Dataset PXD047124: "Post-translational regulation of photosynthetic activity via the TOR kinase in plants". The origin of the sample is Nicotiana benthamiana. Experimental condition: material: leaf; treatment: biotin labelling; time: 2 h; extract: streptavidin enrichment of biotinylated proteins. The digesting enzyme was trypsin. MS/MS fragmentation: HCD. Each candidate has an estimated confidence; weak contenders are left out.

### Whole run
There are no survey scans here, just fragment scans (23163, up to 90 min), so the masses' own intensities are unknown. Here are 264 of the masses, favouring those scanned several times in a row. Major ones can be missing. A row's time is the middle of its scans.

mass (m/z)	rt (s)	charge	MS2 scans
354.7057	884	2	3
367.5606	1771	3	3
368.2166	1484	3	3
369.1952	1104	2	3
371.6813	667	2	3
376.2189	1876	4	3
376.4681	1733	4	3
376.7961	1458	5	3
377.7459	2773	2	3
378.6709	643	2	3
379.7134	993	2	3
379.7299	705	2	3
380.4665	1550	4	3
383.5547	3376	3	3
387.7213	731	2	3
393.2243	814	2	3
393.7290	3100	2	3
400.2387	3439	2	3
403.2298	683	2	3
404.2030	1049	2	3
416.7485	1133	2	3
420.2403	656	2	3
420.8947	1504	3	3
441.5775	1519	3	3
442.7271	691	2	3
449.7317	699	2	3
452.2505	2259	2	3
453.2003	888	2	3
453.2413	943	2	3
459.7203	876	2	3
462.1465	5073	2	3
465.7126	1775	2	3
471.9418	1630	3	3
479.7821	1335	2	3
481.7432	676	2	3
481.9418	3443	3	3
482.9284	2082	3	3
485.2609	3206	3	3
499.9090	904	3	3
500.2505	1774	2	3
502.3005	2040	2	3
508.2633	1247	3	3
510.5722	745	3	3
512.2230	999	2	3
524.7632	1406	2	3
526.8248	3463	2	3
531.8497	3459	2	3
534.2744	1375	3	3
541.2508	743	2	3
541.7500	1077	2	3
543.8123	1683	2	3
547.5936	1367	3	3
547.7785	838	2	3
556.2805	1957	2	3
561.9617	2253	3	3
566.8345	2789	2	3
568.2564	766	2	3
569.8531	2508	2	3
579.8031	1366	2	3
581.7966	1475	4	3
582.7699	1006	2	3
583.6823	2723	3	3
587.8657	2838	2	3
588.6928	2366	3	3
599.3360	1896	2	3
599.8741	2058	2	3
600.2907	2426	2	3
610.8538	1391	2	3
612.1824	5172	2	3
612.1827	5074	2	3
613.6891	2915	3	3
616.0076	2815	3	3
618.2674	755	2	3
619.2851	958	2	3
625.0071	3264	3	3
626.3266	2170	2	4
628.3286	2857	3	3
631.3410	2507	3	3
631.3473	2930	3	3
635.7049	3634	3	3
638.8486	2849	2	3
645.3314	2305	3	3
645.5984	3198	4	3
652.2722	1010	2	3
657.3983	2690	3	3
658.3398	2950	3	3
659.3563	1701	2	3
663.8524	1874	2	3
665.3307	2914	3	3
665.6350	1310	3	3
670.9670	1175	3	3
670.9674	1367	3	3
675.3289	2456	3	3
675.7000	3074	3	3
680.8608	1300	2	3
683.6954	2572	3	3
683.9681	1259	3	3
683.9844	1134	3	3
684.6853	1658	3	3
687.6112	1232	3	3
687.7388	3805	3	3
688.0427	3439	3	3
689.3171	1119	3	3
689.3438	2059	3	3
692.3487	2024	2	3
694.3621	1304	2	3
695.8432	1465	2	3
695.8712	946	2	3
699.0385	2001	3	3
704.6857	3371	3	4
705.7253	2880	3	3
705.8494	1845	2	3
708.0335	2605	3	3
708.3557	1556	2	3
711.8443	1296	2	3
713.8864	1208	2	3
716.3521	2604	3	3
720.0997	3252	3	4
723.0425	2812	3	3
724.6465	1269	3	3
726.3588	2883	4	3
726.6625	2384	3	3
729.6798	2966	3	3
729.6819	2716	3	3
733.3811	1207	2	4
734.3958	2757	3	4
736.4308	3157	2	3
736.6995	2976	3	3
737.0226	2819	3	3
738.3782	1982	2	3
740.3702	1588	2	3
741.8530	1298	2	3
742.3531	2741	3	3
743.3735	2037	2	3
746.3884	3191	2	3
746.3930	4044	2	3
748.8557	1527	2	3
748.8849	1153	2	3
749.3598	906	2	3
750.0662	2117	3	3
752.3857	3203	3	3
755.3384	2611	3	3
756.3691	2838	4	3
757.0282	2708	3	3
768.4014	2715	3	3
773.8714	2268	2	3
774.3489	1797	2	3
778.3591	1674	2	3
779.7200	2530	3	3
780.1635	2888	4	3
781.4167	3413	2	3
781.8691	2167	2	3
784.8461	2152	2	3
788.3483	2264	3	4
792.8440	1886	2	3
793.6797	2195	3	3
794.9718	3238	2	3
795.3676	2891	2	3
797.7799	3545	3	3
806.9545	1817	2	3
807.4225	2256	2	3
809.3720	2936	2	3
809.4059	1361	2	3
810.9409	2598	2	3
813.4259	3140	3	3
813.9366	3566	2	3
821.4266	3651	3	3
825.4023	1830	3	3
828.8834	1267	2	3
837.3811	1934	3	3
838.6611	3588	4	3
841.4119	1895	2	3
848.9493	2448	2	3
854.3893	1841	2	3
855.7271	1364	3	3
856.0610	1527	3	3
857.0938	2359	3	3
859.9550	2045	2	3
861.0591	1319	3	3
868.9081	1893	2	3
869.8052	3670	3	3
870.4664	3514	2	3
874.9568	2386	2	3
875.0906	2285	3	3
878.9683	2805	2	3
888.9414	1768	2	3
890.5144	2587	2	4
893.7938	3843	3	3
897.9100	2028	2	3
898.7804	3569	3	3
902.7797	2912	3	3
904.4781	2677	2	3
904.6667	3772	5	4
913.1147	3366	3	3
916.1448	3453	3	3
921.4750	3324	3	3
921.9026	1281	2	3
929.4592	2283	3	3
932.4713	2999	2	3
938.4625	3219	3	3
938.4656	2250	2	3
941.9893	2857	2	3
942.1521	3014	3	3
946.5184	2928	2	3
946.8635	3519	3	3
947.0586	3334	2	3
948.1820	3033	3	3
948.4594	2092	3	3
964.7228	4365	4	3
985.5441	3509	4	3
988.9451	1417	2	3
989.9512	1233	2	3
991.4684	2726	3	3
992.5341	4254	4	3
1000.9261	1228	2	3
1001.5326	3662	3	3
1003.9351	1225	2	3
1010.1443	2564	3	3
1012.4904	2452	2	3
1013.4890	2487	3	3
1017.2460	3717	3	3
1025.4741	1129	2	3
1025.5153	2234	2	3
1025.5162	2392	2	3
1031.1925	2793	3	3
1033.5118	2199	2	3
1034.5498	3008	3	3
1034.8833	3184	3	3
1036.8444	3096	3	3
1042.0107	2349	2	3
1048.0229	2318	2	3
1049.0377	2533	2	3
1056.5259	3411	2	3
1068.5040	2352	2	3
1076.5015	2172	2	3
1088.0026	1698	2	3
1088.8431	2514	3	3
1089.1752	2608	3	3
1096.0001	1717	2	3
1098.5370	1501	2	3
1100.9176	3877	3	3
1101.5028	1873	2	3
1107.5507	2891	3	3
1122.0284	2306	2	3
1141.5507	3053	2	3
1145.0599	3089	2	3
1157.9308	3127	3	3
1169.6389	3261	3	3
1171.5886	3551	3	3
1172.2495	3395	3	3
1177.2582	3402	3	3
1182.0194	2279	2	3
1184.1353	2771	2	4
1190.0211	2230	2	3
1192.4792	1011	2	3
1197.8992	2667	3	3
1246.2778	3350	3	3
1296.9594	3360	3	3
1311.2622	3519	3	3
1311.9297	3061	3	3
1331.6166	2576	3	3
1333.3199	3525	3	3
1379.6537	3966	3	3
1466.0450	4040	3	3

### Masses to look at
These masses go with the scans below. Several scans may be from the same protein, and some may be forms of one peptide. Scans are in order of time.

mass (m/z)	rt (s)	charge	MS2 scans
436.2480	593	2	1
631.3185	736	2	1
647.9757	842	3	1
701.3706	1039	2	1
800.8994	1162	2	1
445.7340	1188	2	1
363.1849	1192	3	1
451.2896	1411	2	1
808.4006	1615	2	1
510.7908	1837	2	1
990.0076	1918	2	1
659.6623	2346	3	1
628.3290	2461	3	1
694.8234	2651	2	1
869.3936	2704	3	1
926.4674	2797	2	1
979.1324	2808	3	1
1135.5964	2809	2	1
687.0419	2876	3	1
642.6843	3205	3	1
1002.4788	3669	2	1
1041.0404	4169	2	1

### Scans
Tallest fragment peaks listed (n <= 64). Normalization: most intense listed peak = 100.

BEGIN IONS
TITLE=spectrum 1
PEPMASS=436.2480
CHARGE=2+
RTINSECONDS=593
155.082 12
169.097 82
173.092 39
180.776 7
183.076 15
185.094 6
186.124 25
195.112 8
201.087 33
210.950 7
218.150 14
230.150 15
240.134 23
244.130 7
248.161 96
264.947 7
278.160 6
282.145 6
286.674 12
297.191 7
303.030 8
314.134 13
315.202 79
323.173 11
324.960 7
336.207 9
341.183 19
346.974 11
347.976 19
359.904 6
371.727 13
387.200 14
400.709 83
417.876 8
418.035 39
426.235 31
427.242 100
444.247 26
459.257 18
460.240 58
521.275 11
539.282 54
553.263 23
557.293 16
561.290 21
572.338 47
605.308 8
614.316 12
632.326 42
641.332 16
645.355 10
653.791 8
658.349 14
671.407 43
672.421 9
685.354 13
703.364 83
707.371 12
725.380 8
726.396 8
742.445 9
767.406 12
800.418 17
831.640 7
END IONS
Interpretation: EAVKEPAK
Reliability: 99%
Matched peaks: 218.150 y2 | 315.202 y3 | 444.247 y4 | 572.338 y5 | 286.674 y5++ | 671.407 y6 | 336.207 y6++ | 742.445 y7 | 371.727 y7++ | 201.087 b2 | 557.293 b5 | 725.380 b7 | 297.191 y3-H2O | 426.235 y4-H2O | 278.160 y5-NH3++ | 183.076 b2-H2O | 282.145 b3-H2O | 539.282 b5-H2O | 707.371 b7-H2O | 173.092 a2 | 427.242 precursor-H2O++

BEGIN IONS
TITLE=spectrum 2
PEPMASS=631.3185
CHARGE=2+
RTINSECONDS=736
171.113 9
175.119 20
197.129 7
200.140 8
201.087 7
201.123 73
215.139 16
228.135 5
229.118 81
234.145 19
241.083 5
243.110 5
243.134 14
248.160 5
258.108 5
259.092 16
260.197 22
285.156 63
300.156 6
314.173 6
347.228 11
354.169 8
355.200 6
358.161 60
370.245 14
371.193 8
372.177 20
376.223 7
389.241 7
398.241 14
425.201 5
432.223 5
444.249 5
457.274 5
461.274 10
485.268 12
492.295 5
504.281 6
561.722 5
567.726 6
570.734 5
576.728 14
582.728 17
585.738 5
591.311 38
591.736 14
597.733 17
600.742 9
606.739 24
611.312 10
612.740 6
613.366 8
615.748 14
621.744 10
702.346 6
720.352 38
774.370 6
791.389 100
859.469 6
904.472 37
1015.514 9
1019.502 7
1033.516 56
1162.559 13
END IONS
Interpretation: VEEIAESQQTK
Reliability: 99%
Matched peaks: 248.160 y2 | 376.223 y3 | 504.281 y4 | 591.311 y5 | 720.352 y6 | 791.389 y7 | 904.472 y8 | 1033.516 y9 | 1162.559 y10 | 229.118 b2 | 358.161 b3 | 702.346 y6-H2O | 774.370 y7-NH3 | 1015.514 y9-H2O | 201.123 a2 | 201.087 int. AE | 215.139 int. EI-CO | 241.083 int. EE-H2O | 243.134 int. EI | 259.092 int. EE | 314.173 int. EIA | 354.169 int. EEI-H2O | 372.177 int. EEI

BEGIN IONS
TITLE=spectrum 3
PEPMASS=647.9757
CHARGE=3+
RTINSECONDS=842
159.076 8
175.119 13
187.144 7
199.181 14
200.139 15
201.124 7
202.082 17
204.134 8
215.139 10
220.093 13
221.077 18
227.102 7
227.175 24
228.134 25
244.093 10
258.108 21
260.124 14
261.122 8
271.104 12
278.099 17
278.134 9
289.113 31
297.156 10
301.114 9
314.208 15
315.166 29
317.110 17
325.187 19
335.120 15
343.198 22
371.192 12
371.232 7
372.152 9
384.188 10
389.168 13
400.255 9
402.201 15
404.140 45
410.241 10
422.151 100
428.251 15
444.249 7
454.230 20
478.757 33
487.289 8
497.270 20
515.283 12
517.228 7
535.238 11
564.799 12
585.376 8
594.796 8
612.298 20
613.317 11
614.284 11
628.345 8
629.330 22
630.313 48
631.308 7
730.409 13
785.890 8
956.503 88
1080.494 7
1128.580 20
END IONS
Interpretation: GAGDASGAENGVPESGDKPVK
Reliability: 60%
Other candidates: anything else (40%)
Matched peaks: 730.409 y7 | 956.503 y9 | 478.757 y9++ | 785.890 y16++ | 301.114 b4 | 372.152 b5

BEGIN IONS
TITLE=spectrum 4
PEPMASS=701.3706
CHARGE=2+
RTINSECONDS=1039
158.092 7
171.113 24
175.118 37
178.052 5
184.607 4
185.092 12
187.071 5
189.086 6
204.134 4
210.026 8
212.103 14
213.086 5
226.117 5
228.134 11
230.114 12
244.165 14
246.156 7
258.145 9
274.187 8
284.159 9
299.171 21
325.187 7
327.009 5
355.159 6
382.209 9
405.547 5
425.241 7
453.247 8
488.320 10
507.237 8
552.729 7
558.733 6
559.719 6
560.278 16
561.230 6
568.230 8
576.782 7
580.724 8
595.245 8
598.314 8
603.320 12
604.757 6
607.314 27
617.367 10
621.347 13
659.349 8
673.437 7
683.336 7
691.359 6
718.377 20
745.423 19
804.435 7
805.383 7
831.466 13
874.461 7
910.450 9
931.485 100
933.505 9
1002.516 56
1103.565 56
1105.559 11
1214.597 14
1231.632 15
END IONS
Interpretation: AVQTAGEQETLVR
Reliability: 99%
Matched peaks: 175.118 y1 | 274.187 y2 | 488.320 y4 | 617.367 y5 | 745.423 y6 | 874.461 y7 | 931.485 y8 | 1002.516 y9 | 1103.565 y10 | 1231.632 y11 | 171.113 b2 | 299.171 b3 | 158.092 y1-NH3 | 1214.597 y11-NH3 | 607.314 y11-H2O++ | 382.209 b4-H2O | 453.247 b5-H2O | 187.071 int. GE | 212.103 int. QT-H2O | 228.134 int. VQ | 230.114 int. QT

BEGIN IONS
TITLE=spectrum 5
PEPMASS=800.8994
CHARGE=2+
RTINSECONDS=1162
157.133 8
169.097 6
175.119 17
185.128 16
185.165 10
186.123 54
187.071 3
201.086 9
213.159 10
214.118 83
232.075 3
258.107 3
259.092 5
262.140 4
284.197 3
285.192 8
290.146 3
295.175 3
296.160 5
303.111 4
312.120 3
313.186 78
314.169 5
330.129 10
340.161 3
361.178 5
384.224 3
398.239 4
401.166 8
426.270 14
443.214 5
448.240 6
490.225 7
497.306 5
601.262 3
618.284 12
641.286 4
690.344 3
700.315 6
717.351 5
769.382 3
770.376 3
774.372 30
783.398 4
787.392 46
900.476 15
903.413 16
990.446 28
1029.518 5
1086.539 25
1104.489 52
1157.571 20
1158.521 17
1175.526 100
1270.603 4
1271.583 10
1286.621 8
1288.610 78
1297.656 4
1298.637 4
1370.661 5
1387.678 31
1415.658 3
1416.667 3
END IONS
Interpretation: NVVIANSEGVQEADR
Reliability: 99%
Matched peaks: 175.119 y1 | 290.146 y2 | 361.178 y3 | 490.225 y4 | 618.284 y5 | 717.351 y6 | 774.372 y7 | 903.413 y8 | 990.446 y9 | 1104.489 y10 | 1175.526 y11 | 1288.610 y12 | 1387.678 y13 | 214.118 b2 | 313.186 b3 | 426.270 b4 | 497.306 b5 | 601.262 y5-NH3 | 1270.603 y12-H2O | 1271.583 y12-NH3 | 1370.661 y13-NH3 | 295.175 b3-H2O | 296.160 b3-NH3 | 186.123 a2 | 285.192 a3 | 157.133 int. IA-CO | 185.128 int. IA | 185.165 int. VI-CO | 187.071 int. EG | 201.086 int. EA | 213.159 int. VI | 258.107 int. QE | 284.197 int. VIA | 398.239 int. VIAN

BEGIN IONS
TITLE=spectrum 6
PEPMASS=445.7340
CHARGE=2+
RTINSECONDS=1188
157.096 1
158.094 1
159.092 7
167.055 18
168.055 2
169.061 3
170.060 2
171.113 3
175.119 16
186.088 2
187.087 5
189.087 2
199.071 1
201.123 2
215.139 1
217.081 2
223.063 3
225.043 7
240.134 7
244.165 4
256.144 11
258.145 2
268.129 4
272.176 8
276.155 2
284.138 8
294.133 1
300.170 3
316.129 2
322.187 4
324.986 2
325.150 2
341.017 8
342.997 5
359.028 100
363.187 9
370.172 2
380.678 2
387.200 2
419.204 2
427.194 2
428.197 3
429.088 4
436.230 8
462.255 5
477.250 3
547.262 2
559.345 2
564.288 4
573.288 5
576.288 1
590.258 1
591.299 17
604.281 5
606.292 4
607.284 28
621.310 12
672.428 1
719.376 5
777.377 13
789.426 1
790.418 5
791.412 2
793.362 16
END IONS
Interpretation: LWEVSEK
Reliability: 90%
Matched peaks: 276.155 y2 | 363.187 y3 | 462.255 y4 | 591.299 y5 | 777.377 y6 | 300.170 b2 | 258.145 y2-H2O | 573.288 y5-H2O | 380.678 y6-NH3++ | 272.176 a2 | 159.092 imm. W

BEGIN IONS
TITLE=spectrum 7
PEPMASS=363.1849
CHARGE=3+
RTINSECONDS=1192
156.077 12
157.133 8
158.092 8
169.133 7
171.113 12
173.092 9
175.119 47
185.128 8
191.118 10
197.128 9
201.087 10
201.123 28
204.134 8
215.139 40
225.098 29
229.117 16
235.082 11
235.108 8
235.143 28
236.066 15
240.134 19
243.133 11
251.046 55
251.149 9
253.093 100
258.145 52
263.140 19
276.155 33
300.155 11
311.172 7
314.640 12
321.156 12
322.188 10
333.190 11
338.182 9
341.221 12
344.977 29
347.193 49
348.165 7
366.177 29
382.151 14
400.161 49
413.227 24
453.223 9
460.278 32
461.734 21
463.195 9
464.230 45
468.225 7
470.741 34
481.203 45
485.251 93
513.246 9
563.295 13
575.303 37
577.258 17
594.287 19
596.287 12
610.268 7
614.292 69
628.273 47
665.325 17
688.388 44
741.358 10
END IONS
Interpretation: FDHIDLAEK
Reliability: 99%
Matched peaks: 276.155 y2 | 347.193 y3 | 460.278 y4 | 575.303 y5 | 688.388 y6 | 413.227 y7++ | 470.741 y8++ | 400.161 b3 | 513.246 b4 | 628.273 b5 | 314.640 b5++ | 741.358 b6 | 258.145 y2-H2O | 461.734 y8-H2O++ | 382.151 b3-H2O | 610.268 b5-H2O | 235.108 a2 | 485.251 a4 | 300.155 int. DLA | 366.177 int. DHI | 481.203 int. DHID

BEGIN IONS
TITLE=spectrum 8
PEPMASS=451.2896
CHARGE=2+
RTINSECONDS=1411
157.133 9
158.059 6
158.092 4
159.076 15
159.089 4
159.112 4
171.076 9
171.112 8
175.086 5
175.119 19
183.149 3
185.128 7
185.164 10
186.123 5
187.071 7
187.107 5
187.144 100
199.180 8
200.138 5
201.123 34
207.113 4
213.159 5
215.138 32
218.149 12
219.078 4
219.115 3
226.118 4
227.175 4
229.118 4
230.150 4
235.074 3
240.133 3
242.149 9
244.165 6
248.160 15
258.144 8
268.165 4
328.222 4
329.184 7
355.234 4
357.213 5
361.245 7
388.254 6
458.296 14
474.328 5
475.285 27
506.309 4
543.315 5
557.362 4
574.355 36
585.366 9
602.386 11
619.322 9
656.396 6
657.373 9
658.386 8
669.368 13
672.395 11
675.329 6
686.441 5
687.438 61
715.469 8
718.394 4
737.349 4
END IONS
Interpretation: TLIVSGLAK
Reliability: 98%
Matched peaks: 218.149 y2 | 388.254 y4 | 475.285 y5 | 574.355 y6 | 687.438 y7 | 215.138 b2 | 328.222 b3 | 200.138 y2-H2O | 201.123 y2-NH3 | 187.144 a2 | 157.133 int. LA-CO | 159.112 int. VS-CO | 171.112 int. GL | 185.128 int. LA | 185.164 int. IV-CO | 187.107 int. VS | 199.180 int. LI-CO | 213.159 int. IV | 227.175 int. LI | 240.133 int. SGL-H2O | 242.149 int. GLA | 258.144 int. SGL | 329.184 int. SGLA | 357.213 int. IVSG
Likely interfering peptide: DAIQIITK [z=2] - 187.071 b2 | 248.160 y2 | 361.245 y3 | 474.328 y4 | 602.386 y5 | 715.469 y6

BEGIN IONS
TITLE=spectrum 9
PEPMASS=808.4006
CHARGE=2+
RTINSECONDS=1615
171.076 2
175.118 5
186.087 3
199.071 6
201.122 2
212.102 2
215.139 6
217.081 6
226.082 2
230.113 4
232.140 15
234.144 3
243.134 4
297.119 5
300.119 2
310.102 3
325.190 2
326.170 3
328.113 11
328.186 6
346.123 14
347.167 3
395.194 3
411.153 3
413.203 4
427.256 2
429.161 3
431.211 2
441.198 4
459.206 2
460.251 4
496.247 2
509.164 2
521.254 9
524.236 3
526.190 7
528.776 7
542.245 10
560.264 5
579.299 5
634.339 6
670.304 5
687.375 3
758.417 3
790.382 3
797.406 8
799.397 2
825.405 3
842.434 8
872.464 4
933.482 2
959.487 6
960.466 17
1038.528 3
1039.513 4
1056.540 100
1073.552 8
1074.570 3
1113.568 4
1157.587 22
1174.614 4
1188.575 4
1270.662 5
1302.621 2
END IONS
Interpretation: ESELTPSNANILDGR
Reliability: 99%
Matched peaks: 175.118 y1 | 232.140 y2 | 347.167 y3 | 460.251 y4 | 687.375 y6 | 758.417 y7 | 872.464 y8 | 959.487 y9 | 1056.540 y10 | 528.776 y10++ | 1157.587 y11 | 579.299 y11++ | 1270.662 y12 | 217.081 b2 | 346.123 b3 | 459.206 b4 | 1038.528 y10-H2O | 1039.513 y10-NH3 | 199.071 b2-H2O | 328.113 b3-H2O | 441.198 b4-H2O | 542.245 b5-H2O | 431.211 a4 | 799.397 precursor-H2O++ | 186.087 int. NA | 215.139 int. LT | 243.134 int. EL
Likely interfering peptide: EGQNDIYYITGESK [z=2] - 234.144 y2 | 521.254 y5 | 634.339 y6 | 797.406 y7 | 960.466 y8 | 1073.552 y9 | 1188.575 y10 | 1302.621 y11

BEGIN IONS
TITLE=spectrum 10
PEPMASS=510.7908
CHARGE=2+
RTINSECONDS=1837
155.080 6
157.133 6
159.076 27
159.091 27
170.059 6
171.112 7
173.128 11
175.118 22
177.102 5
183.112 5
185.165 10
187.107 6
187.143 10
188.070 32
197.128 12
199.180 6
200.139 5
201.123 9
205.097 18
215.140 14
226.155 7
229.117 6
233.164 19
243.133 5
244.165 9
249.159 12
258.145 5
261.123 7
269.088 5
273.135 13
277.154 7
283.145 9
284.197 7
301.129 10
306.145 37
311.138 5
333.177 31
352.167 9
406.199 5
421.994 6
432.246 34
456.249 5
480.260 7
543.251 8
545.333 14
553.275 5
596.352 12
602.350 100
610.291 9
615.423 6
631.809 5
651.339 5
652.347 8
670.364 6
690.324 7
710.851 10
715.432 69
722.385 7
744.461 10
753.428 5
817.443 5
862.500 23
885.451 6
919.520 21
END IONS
Interpretation: TGFLGIVGEK
Reliability: 99%
Matched peaks: 333.177 y3 | 432.246 y4 | 545.333 y5 | 602.350 y6 | 715.432 y7 | 862.500 y8 | 919.520 y9 | 159.076 b2 | 306.145 b3 | 258.145 y2-H2O | 171.112 int. LG | 177.102 int. GF-CO | 205.097 int. GF | 284.197 int. LGI
Likely interfering peptide: HYIEFWK [z=2] - 301.129 b2 | 480.260 y3 | 543.251 b4 | 690.324 b5 | 722.385 y5 | 885.451 y6

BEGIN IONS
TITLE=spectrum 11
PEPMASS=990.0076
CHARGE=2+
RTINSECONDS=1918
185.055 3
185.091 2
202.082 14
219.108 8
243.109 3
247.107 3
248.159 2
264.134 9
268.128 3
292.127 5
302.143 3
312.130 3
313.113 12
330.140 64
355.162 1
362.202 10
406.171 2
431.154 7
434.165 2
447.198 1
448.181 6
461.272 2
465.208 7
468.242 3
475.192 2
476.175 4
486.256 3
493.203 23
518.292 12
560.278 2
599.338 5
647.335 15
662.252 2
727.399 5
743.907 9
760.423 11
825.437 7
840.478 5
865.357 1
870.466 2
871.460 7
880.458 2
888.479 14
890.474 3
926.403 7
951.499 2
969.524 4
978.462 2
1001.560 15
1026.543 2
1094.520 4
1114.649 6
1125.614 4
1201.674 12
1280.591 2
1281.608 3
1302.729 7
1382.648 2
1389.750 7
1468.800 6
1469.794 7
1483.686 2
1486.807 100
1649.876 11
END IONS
Interpretation: SNQYPSTSLIQIEGVNTK
Reliability: 99%
Matched peaks: 248.159 y2 | 362.202 y3 | 461.272 y4 | 518.292 y5 | 647.335 y6 | 760.423 y7 | 888.479 y8 | 1001.560 y9 | 1114.649 y10 | 1201.674 y11 | 1302.729 y12 | 1389.750 y13 | 1486.807 y14 | 743.907 y14++ | 1649.876 y15 | 825.437 y15++ | 202.082 b2 | 330.140 b3 | 493.203 b4 | 870.466 y8-H2O | 1468.800 y14-H2O | 880.458 y16-H2O++ | 185.055 b2-NH3 | 312.130 b3-H2O | 313.113 b3-NH3 | 475.192 b4-H2O | 476.175 b4-NH3 | 302.143 a3 | 465.208 a4 | 185.091 int. PS | 243.109 int. NQ | 264.134 int. QY-CO | 292.127 int. QY | 406.171 int. NQY | 486.256 int. PSTSL | 599.338 int. PSTSLI | 1469.794 y14-H2O 13C

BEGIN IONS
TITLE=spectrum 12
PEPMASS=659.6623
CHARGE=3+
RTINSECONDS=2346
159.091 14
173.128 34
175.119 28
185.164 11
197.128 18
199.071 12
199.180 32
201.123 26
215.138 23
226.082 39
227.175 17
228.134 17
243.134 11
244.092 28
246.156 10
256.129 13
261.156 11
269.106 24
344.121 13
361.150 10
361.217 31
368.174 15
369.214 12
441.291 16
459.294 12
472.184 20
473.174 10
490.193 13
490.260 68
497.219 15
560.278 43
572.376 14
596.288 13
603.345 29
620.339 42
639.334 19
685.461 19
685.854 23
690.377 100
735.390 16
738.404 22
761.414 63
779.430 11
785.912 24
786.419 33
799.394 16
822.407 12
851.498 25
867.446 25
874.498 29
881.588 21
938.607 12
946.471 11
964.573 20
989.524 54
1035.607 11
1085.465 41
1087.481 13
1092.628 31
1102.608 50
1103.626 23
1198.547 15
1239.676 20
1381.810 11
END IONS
Interpretation: ENYTVMHLDLASLESVR
Reliability: 99%
Matched peaks: 175.119 y1 | 361.217 y3 | 490.260 y4 | 603.345 y5 | 690.377 y6 | 761.414 y7 | 874.498 y8 | 989.524 y9 | 1102.608 y10 | 1239.676 y11 | 620.339 y11++ | 685.854 y12++ | 735.390 y13++ | 785.912 y14++ | 867.446 y15++ | 244.092 b2 | 226.082 b2-H2O | 490.193 b4-H2O | 1085.465 b9-H2O | 1198.547 b10-H2O | 173.128 int. TV-CO | 201.123 int. TV | 215.138 int. LE-CO | 243.134 int. LE | 269.106 int. MH | 368.174 int. VMH | 497.219 int. MHLD | 786.419 y14++ 13C
Likely interfering peptide: IIPGTLPSSATGPVILVVNK [z=3] - 227.175 b2 | 261.156 y2 | 459.294 y4 | 572.376 y5 | 685.461 y6 | 938.607 y9 | 1381.810 y14

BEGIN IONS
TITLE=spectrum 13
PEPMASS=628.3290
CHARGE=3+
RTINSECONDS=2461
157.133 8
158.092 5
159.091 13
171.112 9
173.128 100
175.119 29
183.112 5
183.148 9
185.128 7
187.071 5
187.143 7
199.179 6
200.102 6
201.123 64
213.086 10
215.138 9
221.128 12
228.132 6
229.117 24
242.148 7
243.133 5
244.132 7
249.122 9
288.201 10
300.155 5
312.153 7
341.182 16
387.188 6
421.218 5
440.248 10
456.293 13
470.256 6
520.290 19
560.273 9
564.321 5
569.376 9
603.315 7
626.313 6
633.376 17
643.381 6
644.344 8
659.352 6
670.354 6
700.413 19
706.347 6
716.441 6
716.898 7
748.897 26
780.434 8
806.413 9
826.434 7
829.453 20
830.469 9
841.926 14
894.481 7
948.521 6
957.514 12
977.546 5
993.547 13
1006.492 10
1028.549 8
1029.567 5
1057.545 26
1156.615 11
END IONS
Interpretation: SLADPDKVYNFIVM[Oxidation]VR
Reliability: 99%
Matched peaks: 175.119 y1 | 421.218 y3 | 520.290 y4 | 633.376 y5 | 780.434 y6 | 894.481 y7 | 1057.545 y8 | 1156.615 y9 | 748.897 y12++ | 806.413 y13++ | 841.926 y14++ | 201.123 b2 | 387.188 b4 | 826.434 b8 | 158.092 y1-NH3 | 456.293 y4-CH4SO | 569.376 y5-CH4SO | 716.441 y6-CH4SO | 993.547 y8-CH4SO | 716.898 y12-CH4SO++ | 183.112 b2-H2O | 173.128 a2 | 157.133 int. LA-CO | 185.128 int. LA | 187.071 int. AD | 213.086 int. DP | 300.155 int. LAD | 341.182 int. PDK | 440.248 int. PDKV | 603.315 int. PDKVY

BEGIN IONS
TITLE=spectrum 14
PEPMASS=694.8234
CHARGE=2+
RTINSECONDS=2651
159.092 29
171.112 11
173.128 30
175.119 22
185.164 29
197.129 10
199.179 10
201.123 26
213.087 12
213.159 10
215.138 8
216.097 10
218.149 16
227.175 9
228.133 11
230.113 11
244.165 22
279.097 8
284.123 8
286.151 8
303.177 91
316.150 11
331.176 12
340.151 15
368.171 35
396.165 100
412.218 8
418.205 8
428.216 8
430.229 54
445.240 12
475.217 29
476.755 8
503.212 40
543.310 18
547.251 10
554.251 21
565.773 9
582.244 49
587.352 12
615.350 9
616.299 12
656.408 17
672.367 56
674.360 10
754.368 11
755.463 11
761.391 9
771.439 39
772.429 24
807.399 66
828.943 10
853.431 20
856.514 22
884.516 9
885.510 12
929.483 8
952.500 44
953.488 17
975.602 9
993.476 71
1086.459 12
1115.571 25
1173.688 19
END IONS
Interpretation: [Gln->pyro-Glu]-QFHWLFEDQR
Reliability: 99%
Matched peaks: 175.119 y1 | 303.177 y2 | 418.205 y3 | 547.251 y4 | 807.399 y6 | 993.476 y7 | 565.773 y8++ | 396.165 b3 | 582.244 b4 | 1086.459 b8 | 286.151 y2-NH3 | 368.171 a3 | 554.251 a4 | 159.092 imm. W
Likely interfering peptide: WAQRPDVVYLTVLLPDAK [z=3] - 218.149 y2 | 430.229 y4 | 543.310 y5 | 755.463 y7 | 853.431 b7 | 856.514 y8 | 952.500 b8

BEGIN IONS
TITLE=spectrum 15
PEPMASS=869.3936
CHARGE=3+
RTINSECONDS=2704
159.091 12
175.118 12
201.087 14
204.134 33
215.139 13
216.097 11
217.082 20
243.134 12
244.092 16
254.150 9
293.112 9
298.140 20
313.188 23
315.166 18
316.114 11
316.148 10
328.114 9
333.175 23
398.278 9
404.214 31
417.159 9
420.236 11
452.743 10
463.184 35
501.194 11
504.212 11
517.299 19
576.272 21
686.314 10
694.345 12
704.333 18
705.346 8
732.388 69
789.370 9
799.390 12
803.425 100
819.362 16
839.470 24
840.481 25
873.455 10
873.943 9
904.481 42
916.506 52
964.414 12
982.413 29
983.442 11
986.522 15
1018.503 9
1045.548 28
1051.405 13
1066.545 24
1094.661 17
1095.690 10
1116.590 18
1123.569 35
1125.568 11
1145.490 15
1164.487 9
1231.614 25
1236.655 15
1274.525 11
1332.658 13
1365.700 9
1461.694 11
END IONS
Interpretation: DTVM[Oxidation]LGADYYETDAEIASQLAEGK
Reliability: 90%
Matched peaks: 204.134 y2 | 333.175 y3 | 404.214 y4 | 517.299 y5 | 732.388 y7 | 803.425 y8 | 916.506 y9 | 1045.548 y10 | 1116.590 y11 | 1231.614 y12 | 1332.658 y13 | 1461.694 y14 | 217.082 b2 | 316.148 b3 | 463.184 b4 | 576.272 b5 | 704.333 b7 | 819.362 b8 | 982.413 b9 | 1145.490 b10 | 1274.525 b11 | 315.166 y3-H2O | 298.140 b3-H2O | 686.314 b7-H2O | 964.414 b9-H2O | 201.087 int. AE | 215.139 int. EI-CO | 216.097 int. SQ | 243.134 int. EI | 244.092 int. GAD | 293.112 int. YE | 313.188 int. QLA | 316.114 int. DAE | 417.159 int. ETDA

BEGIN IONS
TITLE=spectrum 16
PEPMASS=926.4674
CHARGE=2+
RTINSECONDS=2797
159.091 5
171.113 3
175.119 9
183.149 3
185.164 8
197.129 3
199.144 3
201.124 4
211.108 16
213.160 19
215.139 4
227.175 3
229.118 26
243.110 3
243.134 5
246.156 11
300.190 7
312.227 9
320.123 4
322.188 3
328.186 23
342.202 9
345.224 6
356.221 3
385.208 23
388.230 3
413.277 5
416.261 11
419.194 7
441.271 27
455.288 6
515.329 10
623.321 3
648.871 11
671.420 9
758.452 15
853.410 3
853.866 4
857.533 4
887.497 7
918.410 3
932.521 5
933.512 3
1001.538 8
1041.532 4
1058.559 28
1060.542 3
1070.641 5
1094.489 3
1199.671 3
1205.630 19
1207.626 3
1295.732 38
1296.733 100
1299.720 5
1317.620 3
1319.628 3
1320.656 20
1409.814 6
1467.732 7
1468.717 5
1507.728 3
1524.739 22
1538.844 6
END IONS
Interpretation: [Acetyl]-SVVGFDFGNESGVVAVAR
Reliability: 99%
Matched peaks: 175.119 y1 | 246.156 y2 | 345.224 y3 | 416.261 y4 | 515.329 y5 | 671.420 y7 | 758.452 y8 | 887.497 y9 | 1001.538 y10 | 1058.559 y11 | 1205.630 y12 | 1320.656 y13 | 1467.732 y14 | 1524.739 y15 | 229.118 b2 | 328.186 b3 | 385.208 b4 | 1094.489 b10 | 1041.532 y11-NH3 | 211.108 b2-H2O | 201.124 a2 | 300.190 a3 | 171.113 int. VA | 199.144 int. VV | 320.123 int. GFD | 419.194 int. VGFD

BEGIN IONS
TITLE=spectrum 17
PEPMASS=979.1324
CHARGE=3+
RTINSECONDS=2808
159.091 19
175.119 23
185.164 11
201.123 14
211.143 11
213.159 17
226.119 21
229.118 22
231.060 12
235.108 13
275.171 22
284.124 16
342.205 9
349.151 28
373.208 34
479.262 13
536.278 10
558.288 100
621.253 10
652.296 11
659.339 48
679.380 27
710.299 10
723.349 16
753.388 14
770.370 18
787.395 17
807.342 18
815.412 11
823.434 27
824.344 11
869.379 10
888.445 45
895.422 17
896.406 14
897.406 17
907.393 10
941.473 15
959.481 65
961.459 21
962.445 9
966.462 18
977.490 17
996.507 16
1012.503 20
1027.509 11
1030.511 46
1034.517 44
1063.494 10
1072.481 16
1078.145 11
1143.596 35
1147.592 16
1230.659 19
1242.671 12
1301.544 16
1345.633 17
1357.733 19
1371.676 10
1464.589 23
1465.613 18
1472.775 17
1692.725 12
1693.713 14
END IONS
Interpretation: AYNFGN[Deamidated]GVTFGDGYVEVLAATQTPGEAGK with an M+1 precursor
Reliability: 90%
Matched peaks: 275.171 y3 | 558.288 y6 | 659.339 y7 | 787.395 y8 | 888.445 y9 | 959.481 y10 | 1030.511 y11 | 1143.596 y12 | 1242.671 y13 | 235.108 b2 | 349.151 b3 | 1072.481 b10 | 1301.544 b13 | 1464.589 b14 | 1692.725 b16 | 770.370 y8-NH3 | 941.473 y10-H2O | 1012.503 y11-H2O | 807.342 b8-NH3 | 907.393 b9-H2O | 185.164 int. VL-CO | 201.123 int. VT | 213.159 int. VL | 229.118 int. VE | 284.124 int. PGE | 342.205 int. EVL

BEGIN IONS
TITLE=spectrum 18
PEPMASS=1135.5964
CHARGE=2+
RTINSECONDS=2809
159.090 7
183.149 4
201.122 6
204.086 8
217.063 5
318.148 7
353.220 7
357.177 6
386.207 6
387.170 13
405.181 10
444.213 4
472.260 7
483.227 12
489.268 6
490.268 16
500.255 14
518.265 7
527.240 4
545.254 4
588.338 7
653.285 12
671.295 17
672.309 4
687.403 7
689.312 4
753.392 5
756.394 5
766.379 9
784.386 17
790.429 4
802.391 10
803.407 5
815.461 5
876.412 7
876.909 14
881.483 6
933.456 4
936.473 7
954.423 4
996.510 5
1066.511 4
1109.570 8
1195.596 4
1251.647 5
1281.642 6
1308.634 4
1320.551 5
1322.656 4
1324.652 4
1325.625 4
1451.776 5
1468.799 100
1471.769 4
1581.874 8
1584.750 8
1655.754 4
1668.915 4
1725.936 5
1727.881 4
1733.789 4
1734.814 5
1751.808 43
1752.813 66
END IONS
Interpretation: IGADSTGSIPSNELLQVVEAAAK
Reliability: 90%
Matched peaks: 489.268 y5 | 588.338 y6 | 687.403 y7 | 815.461 y8 | 1468.799 y14 | 1581.874 y15 | 1668.915 y16 | 1725.936 y17 | 357.177 b4 | 444.213 b5 | 545.254 b6 | 689.312 b8 | 802.391 b9 | 201.122 y2-NH3 | 1451.776 y14-NH3 | 527.240 b6-H2O | 671.295 b8-H2O | 784.386 b9-H2O | 1324.652 b14-H2O | 1325.625 b14-NH3
Likely interfering peptide: GLM[Oxidation]SLPADGSESTAFIEDWVK [z=2] - 318.148 b3 | 405.181 b4 | 518.265 b5 | 1195.596 y10 | 1751.808 y16

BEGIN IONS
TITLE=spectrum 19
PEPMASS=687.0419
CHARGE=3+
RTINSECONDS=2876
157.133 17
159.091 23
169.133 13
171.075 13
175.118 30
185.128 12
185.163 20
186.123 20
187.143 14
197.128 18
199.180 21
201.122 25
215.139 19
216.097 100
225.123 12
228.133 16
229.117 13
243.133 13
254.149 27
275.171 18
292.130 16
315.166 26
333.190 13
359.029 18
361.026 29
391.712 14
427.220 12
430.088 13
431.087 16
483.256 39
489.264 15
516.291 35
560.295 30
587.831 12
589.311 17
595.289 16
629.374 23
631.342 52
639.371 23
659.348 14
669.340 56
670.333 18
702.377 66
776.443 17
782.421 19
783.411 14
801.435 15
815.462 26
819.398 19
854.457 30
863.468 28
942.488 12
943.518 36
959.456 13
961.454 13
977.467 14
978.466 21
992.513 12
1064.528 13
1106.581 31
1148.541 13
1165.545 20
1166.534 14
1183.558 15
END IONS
Interpretation: TNVPVTELVYGALAAADVQK
Reliability: 99%
Matched peaks: 275.171 y2 | 489.264 y4 | 631.342 y6 | 702.377 y7 | 815.462 y8 | 943.518 y10 | 1106.581 y11 | 216.097 b2 | 315.166 b3 | 854.457 b8 | 292.130 int. YGA | 427.220 int. PVTE | 639.371 int. PVTELV

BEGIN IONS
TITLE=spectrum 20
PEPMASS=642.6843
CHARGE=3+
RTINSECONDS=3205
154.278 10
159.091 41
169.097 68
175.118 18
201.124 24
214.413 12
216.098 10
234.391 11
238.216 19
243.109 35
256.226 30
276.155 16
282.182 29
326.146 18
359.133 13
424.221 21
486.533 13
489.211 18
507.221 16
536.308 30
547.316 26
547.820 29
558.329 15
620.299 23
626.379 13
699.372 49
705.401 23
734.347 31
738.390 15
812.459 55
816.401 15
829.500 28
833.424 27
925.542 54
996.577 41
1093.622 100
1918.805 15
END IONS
Interpretation: NQTYLNVPAILYFLEK
Reliability: 99%
Matched peaks: 276.155 y2 | 536.308 y4 | 699.372 y5 | 812.459 y6 | 925.542 y7 | 996.577 y8 | 1093.622 y9 | 547.316 y9++ | 243.109 b2 | 507.221 b4 | 620.299 b5 | 734.347 b6 | 833.424 b7 | 326.146 b3-H2O | 489.211 b4-H2O | 816.401 b7-NH3 | 169.097 int. PA | 282.182 int. PAI | 424.221 int. LYF | 558.329 int. PAILY | 705.401 int. PAILYF | 547.820 y9++ 13C

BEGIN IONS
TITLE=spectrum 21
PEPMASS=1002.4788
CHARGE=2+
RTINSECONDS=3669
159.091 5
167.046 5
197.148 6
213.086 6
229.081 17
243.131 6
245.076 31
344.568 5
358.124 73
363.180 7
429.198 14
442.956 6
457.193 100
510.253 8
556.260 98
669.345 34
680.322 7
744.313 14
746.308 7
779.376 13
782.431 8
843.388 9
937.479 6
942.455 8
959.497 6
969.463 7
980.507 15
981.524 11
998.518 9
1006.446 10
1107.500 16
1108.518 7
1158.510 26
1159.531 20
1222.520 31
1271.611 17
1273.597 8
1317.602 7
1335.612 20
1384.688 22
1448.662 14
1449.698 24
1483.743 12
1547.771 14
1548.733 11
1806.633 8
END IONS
Interpretation: [Acetyl]-ADEVVLLDTYVSM[Oxidation]FGMR
Reliability: 99%
Matched peaks: 363.180 y3 | 510.253 y4 | 744.313 y6 | 843.388 y7 | 1006.446 y8 | 1107.500 y9 | 1222.520 y10 | 1335.612 y11 | 1547.771 y13 | 229.081 b2 | 358.124 b3 | 457.193 b4 | 556.260 b5 | 669.345 b6 | 782.431 b7 | 998.518 b9 | 680.322 y6-CH4SO | 942.455 y8-CH4SO | 1271.611 y11-CH4SO | 1317.602 y11-H2O | 1384.688 y12-CH4SO | 980.507 b9-H2O | 429.198 a4 | 245.076 int. DE

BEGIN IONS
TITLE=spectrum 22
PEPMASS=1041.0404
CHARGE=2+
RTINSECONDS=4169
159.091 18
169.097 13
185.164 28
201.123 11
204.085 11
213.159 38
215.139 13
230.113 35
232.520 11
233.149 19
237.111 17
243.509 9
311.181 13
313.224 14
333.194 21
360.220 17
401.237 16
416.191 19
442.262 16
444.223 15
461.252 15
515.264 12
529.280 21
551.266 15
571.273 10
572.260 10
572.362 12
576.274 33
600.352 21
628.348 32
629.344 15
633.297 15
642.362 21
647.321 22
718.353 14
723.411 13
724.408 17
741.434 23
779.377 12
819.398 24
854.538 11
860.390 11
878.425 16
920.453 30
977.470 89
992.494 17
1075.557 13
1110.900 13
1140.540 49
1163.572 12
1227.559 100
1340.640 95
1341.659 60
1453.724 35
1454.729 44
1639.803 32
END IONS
Interpretation: unidentified

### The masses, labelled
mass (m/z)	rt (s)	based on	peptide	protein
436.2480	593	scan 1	EAVKEPAK	Heat shock 70 kDa protein 15-like (A0A1S3Z8Y2)
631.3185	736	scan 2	VEEIAESQQTK	NbRanBP1-1b
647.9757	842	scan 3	GAGDASGAENGVPESGDKPVK (uncertain)	a variant or close relative of Heat shock 70 kDa protein 15-like (A0A1S3Z8Y2), if the peptide is right
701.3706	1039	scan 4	AVQTAGEQETLVR	a variant or close relative of AP-1 complex subunit gamma-2 (A0AC58U159)
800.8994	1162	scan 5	NVVIANSEGVQEADR	Glucose-1-phosphate adenylyltransferase (A0A1U7UVM1)
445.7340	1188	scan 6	LWEVSEK	NADPH-protochlorophyllide oxidoreductase (A0A1U7YF67)
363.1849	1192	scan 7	FDHIDLAEK	Heat shock 70 kDa protein 15-like (A0A1S3Z8Y2)
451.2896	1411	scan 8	TLIVSGLAK	peptidylprolyl isomerase (A0A1U7XKK2)
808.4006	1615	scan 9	ESELTPSNANILDGR	peptidylprolyl isomerase (A0A1U7XKK2)
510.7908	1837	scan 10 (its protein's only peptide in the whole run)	TGFLGIVGEK	CSC1-like protein ERD4 (A0A1U7WNU7) (rests on one peptide)
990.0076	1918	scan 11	SNQYPSTSLIQIEGVNTK	60S ribosomal protein L35a-3-like (A0A1U7VEQ7)
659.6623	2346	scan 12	ENYTVMHLDLASLESVR	NADPH-protochlorophyllide oxidoreductase (A0A1U7YF67)
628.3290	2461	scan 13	SLADPDKVYNFIVM[Oxidation]VR	GSTU4
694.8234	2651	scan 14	[Gln->pyro-Glu]-QFHWLFEDQR	Glucose-1-phosphate adenylyltransferase (A0A1U7UVM1)
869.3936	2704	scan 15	DTVM[Oxidation]LGADYYETDAEIASQLAEGK	a variant or close relative of Glucose-1-phosphate adenylyltransferase (A0A1U7UVM1)
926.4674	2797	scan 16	[Acetyl]-SVVGFDFGNESGVVAVAR	Heat shock 70 kDa protein 15-like (A0A1S3Z8Y2)
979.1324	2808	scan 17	AYNFGN[Deamidated]GVTFGDGYVEVLAATQTPGEAGK with an M+1 precursor	Glucose-1-phosphate adenylyltransferase (A0A1U7UVM1)
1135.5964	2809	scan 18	IGADSTGSIPSNELLQVVEAAAK	Inositol-1-monophosphatase (A0A1U7WER2)
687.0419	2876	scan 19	TNVPVTELVYGALAAADVQK	a variant or close relative of Heat shock 70 kDa protein 15-like (A0A1S3Z8Y2)
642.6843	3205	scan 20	NQTYLNVPAILYFLEK	rps16
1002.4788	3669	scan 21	[Acetyl]-ADEVVLLDTYVSM[Oxidation]FGMR	GSTU4
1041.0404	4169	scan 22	unlabelled	-

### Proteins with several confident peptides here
- Scans 1, 7, 16 and 19: 4 peptides of Heat shock 70 kDa protein 15-like (LOC107784103, A0A1S3Z8Y2, Nicotiana tabacum) or of its close relatives. Scan 3 may belong here too.
- Scans 5, 14, 15 and 17: 4 peptides of Glucose-1-phosphate adenylyltransferase (LOC104212497, A0A1U7UVM1, Nicotiana sylvestris) or of its close relatives.
- Scans 6 and 12: 2 peptides of NADPH-protochlorophyllide oxidoreductase (LOC104243880, A0A1U7YF67, Nicotiana sylvestris). These scans cover residues 136-152 and 388-394 of its 399 residues.
- Scans 8 and 9: 2 peptides of peptidylprolyl isomerase (LOC104237661, A0A1U7XKK2, Nicotiana sylvestris). These scans cover residues 173-181 and 393-407 of its 451 residues.
- Scans 13 and 21: 2 peptides of Glutathione S-transferase (GSTU4, F8UV60, Nicotiana benthamiana). These scans cover residues 2-18 and 198-213 of its 221 residues.